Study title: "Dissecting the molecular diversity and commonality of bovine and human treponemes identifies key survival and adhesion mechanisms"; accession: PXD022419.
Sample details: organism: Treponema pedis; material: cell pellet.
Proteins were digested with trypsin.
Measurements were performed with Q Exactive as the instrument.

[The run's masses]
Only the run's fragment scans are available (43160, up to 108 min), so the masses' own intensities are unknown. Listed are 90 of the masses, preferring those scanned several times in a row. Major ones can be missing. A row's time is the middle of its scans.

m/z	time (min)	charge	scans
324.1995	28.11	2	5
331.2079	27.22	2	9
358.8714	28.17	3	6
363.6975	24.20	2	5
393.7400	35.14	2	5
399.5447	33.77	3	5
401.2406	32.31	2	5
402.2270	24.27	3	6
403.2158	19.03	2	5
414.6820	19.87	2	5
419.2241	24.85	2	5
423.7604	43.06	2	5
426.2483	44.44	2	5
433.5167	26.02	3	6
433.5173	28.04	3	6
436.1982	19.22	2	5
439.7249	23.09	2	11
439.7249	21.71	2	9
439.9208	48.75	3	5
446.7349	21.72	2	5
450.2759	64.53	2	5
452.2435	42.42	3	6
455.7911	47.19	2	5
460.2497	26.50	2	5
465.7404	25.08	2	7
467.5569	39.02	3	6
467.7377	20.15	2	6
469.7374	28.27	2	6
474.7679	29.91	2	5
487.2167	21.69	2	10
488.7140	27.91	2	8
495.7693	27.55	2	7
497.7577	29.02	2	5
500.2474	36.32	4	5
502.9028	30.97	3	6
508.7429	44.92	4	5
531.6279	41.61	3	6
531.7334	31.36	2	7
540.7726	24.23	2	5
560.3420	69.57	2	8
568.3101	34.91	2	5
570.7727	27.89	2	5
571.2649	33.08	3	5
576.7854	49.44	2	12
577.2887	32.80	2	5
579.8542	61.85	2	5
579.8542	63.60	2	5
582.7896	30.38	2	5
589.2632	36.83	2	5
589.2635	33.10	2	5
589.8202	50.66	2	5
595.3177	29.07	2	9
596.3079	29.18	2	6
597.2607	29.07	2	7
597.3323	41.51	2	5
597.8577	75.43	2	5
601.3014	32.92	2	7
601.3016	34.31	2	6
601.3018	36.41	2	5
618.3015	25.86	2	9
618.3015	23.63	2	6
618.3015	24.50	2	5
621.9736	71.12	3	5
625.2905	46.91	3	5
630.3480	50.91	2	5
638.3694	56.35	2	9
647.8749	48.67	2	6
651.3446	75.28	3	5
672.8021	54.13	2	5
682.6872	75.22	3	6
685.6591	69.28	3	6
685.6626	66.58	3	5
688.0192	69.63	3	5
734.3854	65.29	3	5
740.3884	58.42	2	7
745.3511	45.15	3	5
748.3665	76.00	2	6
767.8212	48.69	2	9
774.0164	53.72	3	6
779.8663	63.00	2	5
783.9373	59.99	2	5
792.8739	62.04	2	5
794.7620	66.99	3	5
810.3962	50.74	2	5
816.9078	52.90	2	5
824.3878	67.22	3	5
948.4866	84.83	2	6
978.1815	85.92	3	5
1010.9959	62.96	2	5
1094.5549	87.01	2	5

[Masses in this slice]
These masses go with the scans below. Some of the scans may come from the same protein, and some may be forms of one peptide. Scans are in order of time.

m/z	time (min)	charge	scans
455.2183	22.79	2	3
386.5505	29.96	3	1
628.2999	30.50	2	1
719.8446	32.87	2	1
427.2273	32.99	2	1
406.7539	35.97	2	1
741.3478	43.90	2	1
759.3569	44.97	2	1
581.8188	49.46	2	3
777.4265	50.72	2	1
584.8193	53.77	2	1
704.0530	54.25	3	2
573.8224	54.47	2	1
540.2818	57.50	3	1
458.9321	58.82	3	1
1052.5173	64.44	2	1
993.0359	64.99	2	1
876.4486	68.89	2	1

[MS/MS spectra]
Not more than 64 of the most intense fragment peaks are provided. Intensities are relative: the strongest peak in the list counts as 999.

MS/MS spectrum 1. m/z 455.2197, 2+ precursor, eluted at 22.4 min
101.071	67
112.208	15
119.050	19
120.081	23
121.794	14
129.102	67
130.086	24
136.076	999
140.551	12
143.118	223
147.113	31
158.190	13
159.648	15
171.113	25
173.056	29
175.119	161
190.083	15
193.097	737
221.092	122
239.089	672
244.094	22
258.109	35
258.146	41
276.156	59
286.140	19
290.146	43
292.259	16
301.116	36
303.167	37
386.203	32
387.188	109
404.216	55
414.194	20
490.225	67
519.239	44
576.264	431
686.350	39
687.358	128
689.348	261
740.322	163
Peptide candidates:
  GYLGDQEK, almost certain, 99%
Source protein: 2,3-bisphosphoglycerate-dependent phosphoglycerate mutase (gpmA, S6A5A8, Treponema pedis)
Peak identities: 101.07 [Imm-Q], 129.10 [y1-H2O], 130.09 [y1-NH3], 136.08 [Imm-Y], 143.12 [internal LG-CO], 147.11 [y1], 171.11 [internal LG], 173.06 [internal GD], 193.10 [a2], 221.09 [b2], 244.09 [internal DQ], 258.11 [internal QE], 258.15 [y2-H2O], 276.16 [y2], 286.14 [internal LGD], 301.12 [internal GDQ], 386.20 [y3-H2O], 387.19 [y3-NH3], 404.22 [y3], 519.24 [y4], 576.26 [y5], 689.35 [y6]

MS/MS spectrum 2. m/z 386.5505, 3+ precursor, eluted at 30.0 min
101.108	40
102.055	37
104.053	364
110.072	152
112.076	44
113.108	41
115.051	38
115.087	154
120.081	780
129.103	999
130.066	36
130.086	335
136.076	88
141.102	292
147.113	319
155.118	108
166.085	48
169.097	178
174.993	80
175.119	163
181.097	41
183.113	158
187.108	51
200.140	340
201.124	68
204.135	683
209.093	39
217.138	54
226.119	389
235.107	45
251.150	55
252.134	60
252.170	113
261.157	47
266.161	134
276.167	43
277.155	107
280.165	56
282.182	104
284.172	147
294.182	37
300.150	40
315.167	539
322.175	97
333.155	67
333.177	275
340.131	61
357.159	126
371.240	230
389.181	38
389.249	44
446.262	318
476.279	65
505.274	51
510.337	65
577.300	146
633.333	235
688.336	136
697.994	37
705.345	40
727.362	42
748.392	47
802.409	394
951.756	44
Peptide candidates:
  NIKPQMLEGK, almost certain, 99%
Source protein: 2,3-bisphosphoglycerate-dependent phosphoglycerate mutase (gpmA, S6A5A8, Treponema pedis)
Peak identities: 101.11 [Imm-K], 102.06 [Imm-E], 104.05 [Imm-M], 129.10 [y1-H2O], 130.09 [y1-NH3], 147.11 [y1], 187.11 [y2-NH3], 200.14 [a2], 204.14 [y2], 315.17 [y3-H2O], 333.18 [y3], 357.16 [internal PQM], 446.26 [y4], 577.30 [y5], 688.34 [y6-NH3], 802.41 [y7]

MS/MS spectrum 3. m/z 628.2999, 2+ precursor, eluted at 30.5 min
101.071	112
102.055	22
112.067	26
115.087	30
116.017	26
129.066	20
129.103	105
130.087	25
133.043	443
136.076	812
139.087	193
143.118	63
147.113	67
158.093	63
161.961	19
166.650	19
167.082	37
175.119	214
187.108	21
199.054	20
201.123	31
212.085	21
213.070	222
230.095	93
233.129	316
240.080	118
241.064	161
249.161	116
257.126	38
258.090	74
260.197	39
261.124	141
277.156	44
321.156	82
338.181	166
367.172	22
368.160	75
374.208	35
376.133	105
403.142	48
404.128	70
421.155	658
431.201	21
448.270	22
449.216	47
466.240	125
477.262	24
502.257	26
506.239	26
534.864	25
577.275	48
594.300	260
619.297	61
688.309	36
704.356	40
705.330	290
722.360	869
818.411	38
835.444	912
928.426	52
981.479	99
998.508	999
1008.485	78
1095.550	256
Peptide candidates:
  C[+57.0215]PYLQQQYR, almost certain, 99%
Source protein: 2,3-bisphosphoglycerate-dependent phosphoglycerate mutase (gpmA, S6A5A8, Treponema pedis)
Peak identities: 101.07 [Imm-Q], 133.04 [a1], 136.08 [Imm-Y], 158.09 [y1-NH3], 175.12 [y1], 230.10 [a2], 233.13 [internal PY-CO], 240.08 [b2-H2O], 249.16 [internal YL-CO], 257.13 [internal QQ], 258.09 [b2], 261.12 [internal PY], 277.16 [internal YL], 321.16 [y2-NH3], 338.18 [y2], 374.21 [internal PYL], 403.14 [b3-H2O], 421.16 [b3], 449.22 [y3-NH3], 466.24 [y3], 577.28 [y4-NH3], 594.30 [y4], 619.30 [parent-H2O^2+], 705.33 [y5-NH3], 722.36 [y5], 818.41 [y6-NH3], 835.44 [y6], 981.48 [y7-NH3], 998.51 [y7], 1095.55 [y8]

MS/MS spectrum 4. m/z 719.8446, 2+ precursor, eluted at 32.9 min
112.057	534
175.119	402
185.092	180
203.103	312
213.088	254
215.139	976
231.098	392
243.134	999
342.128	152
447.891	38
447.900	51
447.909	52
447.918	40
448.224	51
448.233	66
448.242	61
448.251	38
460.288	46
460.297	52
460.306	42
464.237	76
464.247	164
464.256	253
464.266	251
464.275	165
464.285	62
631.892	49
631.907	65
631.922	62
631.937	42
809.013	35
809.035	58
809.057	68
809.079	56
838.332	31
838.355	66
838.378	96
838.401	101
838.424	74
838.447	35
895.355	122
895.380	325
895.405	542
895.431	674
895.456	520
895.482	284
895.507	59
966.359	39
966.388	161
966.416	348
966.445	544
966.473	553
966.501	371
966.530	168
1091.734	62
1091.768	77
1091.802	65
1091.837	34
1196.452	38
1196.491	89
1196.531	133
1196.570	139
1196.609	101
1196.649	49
Peptide candidates:
  IETEAGSTADFAAR, highly likely, 90%
Source protein: Putative FMN-dependent family dehydrogenase (TPE_1207, S5ZM83, Treponema pedis)
Peak identities: 175.12 [y1], 215.14 [a2], 243.13 [b2], 448.22 [y9^2+], 464.27 [y4], 838.40 [y8], 895.43 [y9], 966.47 [y10], 1196.57 [y12]

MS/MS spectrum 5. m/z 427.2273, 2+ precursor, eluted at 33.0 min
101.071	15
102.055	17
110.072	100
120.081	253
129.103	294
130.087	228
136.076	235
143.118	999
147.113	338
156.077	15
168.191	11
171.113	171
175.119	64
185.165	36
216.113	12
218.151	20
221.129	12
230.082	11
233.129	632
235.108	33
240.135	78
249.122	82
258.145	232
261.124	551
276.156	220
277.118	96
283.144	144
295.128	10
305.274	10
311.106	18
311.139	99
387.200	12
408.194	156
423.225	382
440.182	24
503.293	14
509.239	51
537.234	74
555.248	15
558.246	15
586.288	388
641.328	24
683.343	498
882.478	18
Peptide candidates:
  AVPYFEK, almost certain, 99%
Source protein: 2,3-bisphosphoglycerate-dependent phosphoglycerate mutase (gpmA, S6A5A8, Treponema pedis)
Peak identities: 102.06 [Imm-E], 120.08 [Imm-F], 129.10 [y1-H2O], 130.09 [y1-NH3], 136.08 [Imm-Y], 143.12 [a2], 147.11 [y1], 171.11 [b2], 233.13 [internal PY-CO], 249.12 [internal FE-CO], 258.15 [y2-H2O], 261.12 [internal PY], 276.16 [y2], 277.12 [internal FE], 283.14 [internal YF-CO], 311.14 [internal YF], 408.19 [internal PYF], 423.23 [y3], 440.18 [internal YFE], 537.23 [internal PYFE], 586.29 [y4], 683.34 [y5]

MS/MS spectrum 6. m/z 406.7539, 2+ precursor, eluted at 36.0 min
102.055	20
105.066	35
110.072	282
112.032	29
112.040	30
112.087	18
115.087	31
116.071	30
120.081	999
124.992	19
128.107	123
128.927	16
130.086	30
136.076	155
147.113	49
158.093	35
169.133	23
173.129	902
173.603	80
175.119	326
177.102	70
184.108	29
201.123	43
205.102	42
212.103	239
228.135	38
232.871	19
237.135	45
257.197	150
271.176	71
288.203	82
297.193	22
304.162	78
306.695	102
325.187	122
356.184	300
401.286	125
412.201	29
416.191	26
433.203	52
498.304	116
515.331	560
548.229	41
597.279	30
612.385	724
Peptide candidates:
  SIPNIIR, almost certain, 99%
Source protein: Pallilysin beta barrel domain-containing protein (TPE_0045, S5ZX21, Treponema pedis)
Peak identities: 112.09 [Imm-R-NH3], 158.09 [y1-NH3], 173.13 [a2], 175.12 [y1], 184.11 [internal PN-CO], 201.12 [b2], 212.10 [internal PN], 228.14 [internal NI], 271.18 [y2-NH3], 288.20 [y2], 306.70 [y5^2+], 325.19 [internal IPN], 401.29 [y3], 498.30 [y4-NH3], 515.33 [y4], 612.39 [y5]

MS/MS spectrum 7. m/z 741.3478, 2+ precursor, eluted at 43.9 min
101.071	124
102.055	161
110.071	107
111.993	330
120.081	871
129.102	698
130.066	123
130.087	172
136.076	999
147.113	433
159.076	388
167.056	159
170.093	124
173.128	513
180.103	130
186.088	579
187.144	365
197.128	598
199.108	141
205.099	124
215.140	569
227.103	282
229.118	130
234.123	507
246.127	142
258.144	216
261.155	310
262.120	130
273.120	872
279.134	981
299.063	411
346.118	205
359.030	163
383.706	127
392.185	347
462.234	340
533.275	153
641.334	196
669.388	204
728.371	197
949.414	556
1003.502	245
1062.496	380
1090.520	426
Peptide candidates:
  SANFIANC[+57.0215]AAWEK, almost certain, 99%
Source protein: Putative FMN-dependent family dehydrogenase (TPE_1207, S5ZM83, Treponema pedis)
Peak identities: 102.06 [Imm-E], 120.08 [Imm-F], 129.10 [y1-H2O], 130.09 [y1-NH3], 147.11 [y1], 159.08 [b2], 258.14 [y2-H2O], 273.12 [b3], 346.12 [internal ANC[+57.0215]], 462.23 [y3], 533.28 [b5], 949.41 [b9], 1062.50 [y9]

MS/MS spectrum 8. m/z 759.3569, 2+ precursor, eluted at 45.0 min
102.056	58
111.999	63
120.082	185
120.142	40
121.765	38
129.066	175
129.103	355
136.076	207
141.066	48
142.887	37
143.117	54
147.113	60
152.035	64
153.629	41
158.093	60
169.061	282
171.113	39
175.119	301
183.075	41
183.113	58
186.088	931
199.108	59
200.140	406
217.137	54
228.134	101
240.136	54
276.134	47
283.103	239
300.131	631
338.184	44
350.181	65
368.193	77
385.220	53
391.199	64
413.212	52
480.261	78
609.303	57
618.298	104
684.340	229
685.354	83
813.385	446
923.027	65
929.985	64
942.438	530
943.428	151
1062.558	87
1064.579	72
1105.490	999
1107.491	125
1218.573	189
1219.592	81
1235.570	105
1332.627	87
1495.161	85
Peptide candidates:
  GQNIYEEGFAAYR, almost certain, 99%
Source protein: Pallilysin beta barrel domain-containing protein (TPE_0045, S5ZX21, Treponema pedis)
Peak identities: 102.06 [Imm-E], 120.08 [Imm-F], 136.08 [Imm-Y], 158.09 [a2], 169.06 [b2-NH3], 175.12 [y1], 186.09 [b2], 200.14 [internal NI-CO], 228.13 [internal NI], 276.13 [internal GFA], 283.10 [b3-NH3], 300.13 [b3], 338.18 [y2], 385.22 [a4], 391.20 [internal NIY], 413.21 [b4], 480.26 [y4], 684.34 [y6], 813.39 [y7], 942.44 [y8], 1105.49 [y9], 1218.57 [y10], 1332.63 [y11]

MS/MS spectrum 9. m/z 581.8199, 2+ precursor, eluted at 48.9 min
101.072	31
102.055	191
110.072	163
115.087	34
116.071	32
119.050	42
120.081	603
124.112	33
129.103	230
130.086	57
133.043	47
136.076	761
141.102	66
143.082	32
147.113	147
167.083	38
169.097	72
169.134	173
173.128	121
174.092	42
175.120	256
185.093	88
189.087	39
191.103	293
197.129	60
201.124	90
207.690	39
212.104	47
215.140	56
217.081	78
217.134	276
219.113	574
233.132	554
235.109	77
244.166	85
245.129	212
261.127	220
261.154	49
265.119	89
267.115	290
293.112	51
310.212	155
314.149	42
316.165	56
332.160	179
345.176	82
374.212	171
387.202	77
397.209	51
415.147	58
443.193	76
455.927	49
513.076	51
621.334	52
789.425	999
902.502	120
Peptide candidates:
  M[+15.9949]IIPAFAVER, highly likely, 90%
Source protein: MBL fold metallo-hydrolase (FUT82_03895, A0AAE6M665, Treponema phagedenis)
Peak identities: 102.06 [Imm-E], 120.08 [Imm-F], 175.12 [y1], 197.13 [b2-CH4SO], 233.13 [a2], 261.13 [b2], 310.21 [b3-CH4SO], 316.17 [internal PAF], 374.21 [b3], 387.20 [internal PAFA], 621.33 [y5], 789.43 [y7], 902.50 [y8]

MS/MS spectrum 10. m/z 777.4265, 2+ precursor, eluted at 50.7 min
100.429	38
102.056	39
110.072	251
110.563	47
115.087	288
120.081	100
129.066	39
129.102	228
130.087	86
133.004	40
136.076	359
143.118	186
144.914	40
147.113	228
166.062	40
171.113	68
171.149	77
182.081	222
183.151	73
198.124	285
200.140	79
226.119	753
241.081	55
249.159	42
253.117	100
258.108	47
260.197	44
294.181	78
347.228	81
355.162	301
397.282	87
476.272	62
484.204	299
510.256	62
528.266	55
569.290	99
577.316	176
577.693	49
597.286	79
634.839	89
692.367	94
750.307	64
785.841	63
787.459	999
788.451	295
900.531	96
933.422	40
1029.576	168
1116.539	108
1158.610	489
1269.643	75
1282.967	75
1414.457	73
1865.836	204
Peptide candidates:
  GIPQEELPLTESLK, almost certain, 99%
Source protein: 2,3-bisphosphoglycerate-dependent phosphoglycerate mutase (gpmA, S6A5A8, Treponema pedis)
Peak identities: 102.06 [Imm-E], 129.10 [y1-H2O], 130.09 [y1-NH3], 143.12 [a2], 147.11 [y1], 171.11 [b2], 260.20 [y2], 347.23 [y3], 355.16 [internal PQE], 476.27 [y4], 484.20 [internal PQEE], 528.27 [internal PLTES], 577.32 [y5], 597.29 [internal PQEEL], 634.84 [y11-H2O^2+], 692.37 [y12^2+], 787.46 [y7], 900.53 [y8], 1029.58 [y9], 1158.61 [y10], 1269.64 [y11-NH3]

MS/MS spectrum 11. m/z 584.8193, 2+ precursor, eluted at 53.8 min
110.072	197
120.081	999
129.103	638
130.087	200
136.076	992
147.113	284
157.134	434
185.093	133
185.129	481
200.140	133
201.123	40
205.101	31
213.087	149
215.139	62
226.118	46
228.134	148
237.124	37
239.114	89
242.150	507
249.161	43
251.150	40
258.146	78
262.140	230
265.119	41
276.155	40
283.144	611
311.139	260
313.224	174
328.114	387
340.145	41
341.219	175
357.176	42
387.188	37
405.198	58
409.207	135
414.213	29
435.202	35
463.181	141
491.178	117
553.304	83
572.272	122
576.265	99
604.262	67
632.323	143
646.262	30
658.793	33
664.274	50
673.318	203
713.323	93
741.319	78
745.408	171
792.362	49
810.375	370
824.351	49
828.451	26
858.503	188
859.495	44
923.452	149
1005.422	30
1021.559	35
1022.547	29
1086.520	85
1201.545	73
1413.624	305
Peptide candidates:
  FYLINLEEK, almost certain, 99%
Source protein: Pallilysin beta barrel domain-containing protein (TPE_0045, S5ZX21, Treponema pedis)
Peak identities: 120.08 [Imm-F], 129.10 [y1-H2O], 130.09 [y1-NH3], 136.08 [Imm-Y], 147.11 [y1], 258.15 [y2-H2O], 276.16 [y2], 283.14 [a2], 311.14 [b2], 357.18 [internal NLE], 387.19 [y3-H2O], 405.20 [y3], 632.32 [y5], 745.41 [y6], 1021.56 [y8]
Further peaks fit a co-eluting peptide: IAGVPDDYLHTYFDK (3+), giving 185.13 [b2], 242.15 [b3], 262.14 [y2], 341.22 [b4], 409.21 [y3], 572.27 [y4], 673.32 [y5], 810.38 [y6], 1086.52 [y8], 1201.55 [y9], 1413.62 [y11]

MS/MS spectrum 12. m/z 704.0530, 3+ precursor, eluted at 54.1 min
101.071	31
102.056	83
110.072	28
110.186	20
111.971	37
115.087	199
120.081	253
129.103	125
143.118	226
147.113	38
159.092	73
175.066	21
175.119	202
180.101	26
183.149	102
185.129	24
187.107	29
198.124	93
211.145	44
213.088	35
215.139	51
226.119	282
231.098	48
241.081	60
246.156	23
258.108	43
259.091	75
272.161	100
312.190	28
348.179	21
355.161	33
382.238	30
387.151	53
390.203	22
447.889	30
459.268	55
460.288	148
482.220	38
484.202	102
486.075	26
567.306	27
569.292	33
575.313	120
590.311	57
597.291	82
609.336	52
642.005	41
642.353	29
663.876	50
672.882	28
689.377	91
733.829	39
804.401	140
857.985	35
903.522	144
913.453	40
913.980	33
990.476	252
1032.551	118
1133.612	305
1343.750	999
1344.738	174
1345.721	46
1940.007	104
Compared with scan 10, this peptide measures about 556.30 Da heavier. Moved by the same mass: scan 10's y3 to 903.52 (y8 here), y4 to 1032.55 (y9 here), y5 to 1133.61 (y10 here), y7 to 1343.75 (y12 here).
Peptide candidates:
  GIPQEELPLTESLKDTIAR, almost certain, 99%
Source protein: 2,3-bisphosphoglycerate-dependent phosphoglycerate mutase (gpmA, S6A5A8, Treponema pedis)
Peak identities: 101.07 [Imm-Q], 102.06 [Imm-E], 143.12 [a2], 175.12 [y1], 183.15 [internal IP-CO], 185.13 [internal IA], 198.12 [internal PQ-CO], 211.15 [internal IP], 213.09 [internal TE-H2O], 215.14 [internal LT], 226.12 [internal PQ], 231.10 [internal TE], 241.08 [internal EE-H2O], 246.16 [y2], 258.11 [internal QE], 259.09 [internal EE], 312.19 [internal PLT], 355.16 [internal PQE], 387.15 [internal QEE], 460.29 [y4], 484.20 [internal PQEE], 567.31 [y10^2+], 575.31 [y5], 663.88 [y12-NH3^2+], 903.52 [y8], 1032.55 [y9], 1133.61 [y10], 1343.75 [y12], 1940.01 [y17]
Further peaks fit a co-eluting peptide: SAIM[+15.9949]WDVMGGVAR (2+), giving 272.16 [b3], 459.27 [y5], 689.38 [y7], 804.40 [y8], 990.48 [y9]

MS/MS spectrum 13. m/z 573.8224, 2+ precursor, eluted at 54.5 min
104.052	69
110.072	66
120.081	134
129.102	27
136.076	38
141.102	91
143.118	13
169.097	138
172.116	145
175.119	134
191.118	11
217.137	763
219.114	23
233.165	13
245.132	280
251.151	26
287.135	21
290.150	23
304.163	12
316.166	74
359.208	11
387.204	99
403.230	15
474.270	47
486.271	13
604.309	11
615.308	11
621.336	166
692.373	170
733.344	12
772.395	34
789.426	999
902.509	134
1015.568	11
Against scan 9, the neutral mass is about 15.99 Da lighter. The peaks in common include scan 9's y1, y5, y7 and y8. Moved by the same mass: scan 9's b2 to 245.13.
Peptide candidates:
  MIIPAFAVER, almost certain, 99%
Source protein: MBL fold metallo-hydrolase (FUT82_03895, A0AAE6M665, Treponema phagedenis)
Peak identities: 104.05 [Imm-M], 120.08 [Imm-F], 141.10 [internal PA-CO], 169.10 [internal PA], 175.12 [y1], 191.12 [internal AF-CO], 217.14 [a2], 219.11 [internal AF], 245.13 [b2], 287.14 [y2-NH3], 290.15 [internal AFA], 304.16 [y2], 316.17 [internal PAF], 387.20 [internal PAFA], 403.23 [y3], 474.27 [y4], 486.27 [internal PAFAV], 604.31 [y5-NH3], 621.34 [y5], 692.37 [y6], 772.40 [y7-NH3], 789.43 [y7], 902.51 [y8]

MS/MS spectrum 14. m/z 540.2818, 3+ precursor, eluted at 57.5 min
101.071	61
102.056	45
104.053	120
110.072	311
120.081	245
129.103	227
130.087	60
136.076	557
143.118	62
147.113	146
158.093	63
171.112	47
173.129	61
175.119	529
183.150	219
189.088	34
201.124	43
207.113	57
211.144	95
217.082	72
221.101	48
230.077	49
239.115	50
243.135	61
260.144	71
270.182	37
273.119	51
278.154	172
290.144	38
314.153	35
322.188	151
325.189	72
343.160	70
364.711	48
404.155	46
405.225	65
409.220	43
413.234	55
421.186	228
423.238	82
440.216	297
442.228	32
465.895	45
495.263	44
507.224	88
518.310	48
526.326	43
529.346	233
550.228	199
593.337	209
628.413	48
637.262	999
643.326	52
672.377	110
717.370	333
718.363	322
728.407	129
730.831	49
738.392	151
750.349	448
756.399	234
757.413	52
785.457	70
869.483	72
Peptide candidates:
  AIHTLGYILSEMDR, almost certain, 99%
Source protein: 2,3-bisphosphoglycerate-dependent phosphoglycerate mutase (gpmA, S6A5A8, Treponema pedis)
Peak identities: 102.06 [Imm-E], 104.05 [Imm-M], 110.07 [Imm-H], 136.08 [Imm-Y], 143.12 [internal LG-CO], 158.09 [y1-NH3], 171.11 [internal LG], 173.13 [internal LS-CO], 175.12 [y1], 189.09 [internal SE-CO], 201.12 [internal LS], 217.08 [internal SE], 221.10 [internal HT-H2O], 239.12 [internal HT], 273.12 [y2-NH3], 290.14 [y2], 322.19 [b3], 404.16 [y3-NH3], 405.23 [b4-H2O], 409.22 [internal HTLG], 421.19 [y3], 423.24 [b4], 518.31 [b5-H2O], 550.23 [y4], 593.34 [b6], 637.26 [y5], 728.41 [a7], 738.39 [b7-H2O], 750.35 [y6], 756.40 [b7], 869.48 [b8]

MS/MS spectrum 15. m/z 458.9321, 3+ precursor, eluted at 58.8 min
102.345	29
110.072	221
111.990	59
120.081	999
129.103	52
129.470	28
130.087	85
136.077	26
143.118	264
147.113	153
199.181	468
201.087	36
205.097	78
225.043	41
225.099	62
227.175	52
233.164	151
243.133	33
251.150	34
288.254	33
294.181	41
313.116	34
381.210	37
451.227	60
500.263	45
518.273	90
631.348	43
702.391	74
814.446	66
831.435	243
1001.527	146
Peptide candidates:
  LLFGIEALHSFK, almost certain, 99%
Source protein: Putative FMN-dependent family dehydrogenase (TPE_1207, S5ZM83, Treponema pedis)
Peak identities: 110.07 [Imm-H], 120.08 [Imm-F], 129.10 [y1-H2O], 130.09 [y1-NH3], 147.11 [y1], 199.18 [a2], 201.09 [internal EA], 205.10 [internal FG], 225.10 [internal HS], 227.18 [b2], 243.13 [internal IE], 251.15 [internal LH], 294.18 [y2], 381.21 [y3], 451.23 [internal EALH], 500.26 [y4-H2O], 518.27 [y4], 631.35 [y5], 702.39 [y6], 831.44 [y7], 1001.53 [y9]

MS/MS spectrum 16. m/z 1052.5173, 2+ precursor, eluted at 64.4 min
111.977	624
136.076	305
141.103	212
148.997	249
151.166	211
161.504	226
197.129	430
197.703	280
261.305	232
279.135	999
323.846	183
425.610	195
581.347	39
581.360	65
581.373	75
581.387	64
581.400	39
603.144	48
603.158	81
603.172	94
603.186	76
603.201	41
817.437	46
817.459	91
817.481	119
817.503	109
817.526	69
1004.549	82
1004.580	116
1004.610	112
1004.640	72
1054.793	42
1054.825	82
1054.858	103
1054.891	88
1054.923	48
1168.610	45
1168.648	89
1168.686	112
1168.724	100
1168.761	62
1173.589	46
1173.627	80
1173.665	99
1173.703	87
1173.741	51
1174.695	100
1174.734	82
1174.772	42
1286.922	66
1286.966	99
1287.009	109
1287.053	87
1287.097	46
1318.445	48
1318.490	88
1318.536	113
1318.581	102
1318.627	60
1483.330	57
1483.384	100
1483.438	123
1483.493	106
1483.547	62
Peptide candidates: unassigned

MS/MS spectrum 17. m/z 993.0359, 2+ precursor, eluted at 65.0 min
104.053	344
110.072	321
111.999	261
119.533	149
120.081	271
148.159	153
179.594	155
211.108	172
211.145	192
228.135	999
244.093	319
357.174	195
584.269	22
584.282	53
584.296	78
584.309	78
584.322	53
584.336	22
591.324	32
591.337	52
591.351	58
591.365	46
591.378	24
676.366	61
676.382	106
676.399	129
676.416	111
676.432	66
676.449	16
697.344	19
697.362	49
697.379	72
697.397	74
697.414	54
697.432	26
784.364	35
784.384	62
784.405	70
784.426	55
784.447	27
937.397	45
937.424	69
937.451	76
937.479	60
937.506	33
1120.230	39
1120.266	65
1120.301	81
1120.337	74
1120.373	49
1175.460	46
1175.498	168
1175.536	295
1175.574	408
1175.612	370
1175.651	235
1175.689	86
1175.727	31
Peptide candidates:
  LNINEIIPTGDEPSVFVK, highly likely, 90%
Source protein: Pallilysin beta barrel domain-containing protein (TPE_0045, S5ZX21, Treponema pedis)
Peak identities: 120.08 [Imm-F], 211.11 [b2-NH3], 228.14 [b2], 584.31 [b5], 676.40 [y6], 697.38 [b6], 1175.61 [y11]

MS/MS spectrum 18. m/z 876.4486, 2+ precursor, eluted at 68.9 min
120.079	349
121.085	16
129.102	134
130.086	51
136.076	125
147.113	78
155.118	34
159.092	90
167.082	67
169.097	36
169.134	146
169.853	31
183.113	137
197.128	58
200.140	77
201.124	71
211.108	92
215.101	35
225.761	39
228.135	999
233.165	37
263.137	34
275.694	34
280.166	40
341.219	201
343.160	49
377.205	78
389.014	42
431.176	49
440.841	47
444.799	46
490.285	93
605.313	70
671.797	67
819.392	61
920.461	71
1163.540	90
Peptide candidates:
  LNLFTGWTDVDLTEK, almost certain, 99%
Source protein: 2,3-bisphosphoglycerate-dependent phosphoglycerate mutase (gpmA, S6A5A8, Treponema pedis)
Peak identities: 120.08 [Imm-F], 129.10 [y1-H2O], 130.09 [y1-NH3], 147.11 [y1], 159.09 [Imm-W], 200.14 [a2], 211.11 [b2-NH3], 215.10 [internal DV], 228.14 [b2], 341.22 [b3], 377.21 [y3], 431.18 [internal TDVD], 490.29 [y4], 605.31 [y5], 920.46 [y8], 1163.54 [y10]

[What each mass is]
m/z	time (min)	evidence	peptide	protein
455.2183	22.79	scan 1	GYLGDQEK	gpmA
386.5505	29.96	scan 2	NIKPQMLEGK	gpmA
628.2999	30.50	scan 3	C[+57.0215]PYLQQQYR	gpmA
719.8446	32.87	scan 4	IETEAGSTADFAAR	Putative FMN-dependent family dehydrogenase (S5ZM83)
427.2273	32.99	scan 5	AVPYFEK	gpmA
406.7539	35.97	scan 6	SIPNIIR	Pallilysin beta barrel domain-containing protein (S5ZX21)
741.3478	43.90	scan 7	SANFIANC[+57.0215]AAWEK	Putative FMN-dependent family dehydrogenase (S5ZM83)
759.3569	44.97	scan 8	GQNIYEEGFAAYR	Pallilysin beta barrel domain-containing protein (S5ZX21)
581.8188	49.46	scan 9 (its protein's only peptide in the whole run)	M[+15.9949]IIPAFAVER	MBL fold metallo-hydrolase (A0AAE6M665) (rests on one peptide)
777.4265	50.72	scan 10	GIPQEELPLTESLK	gpmA
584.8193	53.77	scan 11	FYLINLEEK	Pallilysin beta barrel domain-containing protein (S5ZX21)
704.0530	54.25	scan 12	GIPQEELPLTESLKDTIAR	gpmA
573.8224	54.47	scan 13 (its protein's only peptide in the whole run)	MIIPAFAVER	MBL fold metallo-hydrolase (A0AAE6M665) (rests on one peptide)
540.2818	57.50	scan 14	AIHTLGYILSEMDR	gpmA
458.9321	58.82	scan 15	LLFGIEALHSFK	Putative FMN-dependent family dehydrogenase (S5ZM83)
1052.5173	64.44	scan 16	not assigned	-
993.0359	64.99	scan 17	LNINEIIPTGDEPSVFVK	Pallilysin beta barrel domain-containing protein (S5ZX21)
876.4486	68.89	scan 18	LNLFTGWTDVDLTEK	gpmA

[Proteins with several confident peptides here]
- Scans 1, 2, 3, 5, 10, 12, 14 and 18: 8 peptides of 2,3-bisphosphoglycerate-dependent phosphoglycerate mutase (gpmA, S6A5A8, Treponema pedis). These scans cover residues 16-30, 60-73, 130-174 and 225-232 of its 247 residues.
- Scans 4, 7 and 15: 3 peptides of Putative FMN-dependent family dehydrogenase (TPE_1207, S5ZM83, Treponema pedis). These scans cover residues 31-43, 113-124 and 221-234 of its 308 residues.
- Scans 6, 8, 11 and 17: 4 peptides of Pallilysin beta barrel domain-containing protein (TPE_0045, S5ZX21, Treponema pedis). These scans cover residues 197-209, 329-335, 452-460 and 473-490 of its 493 residues.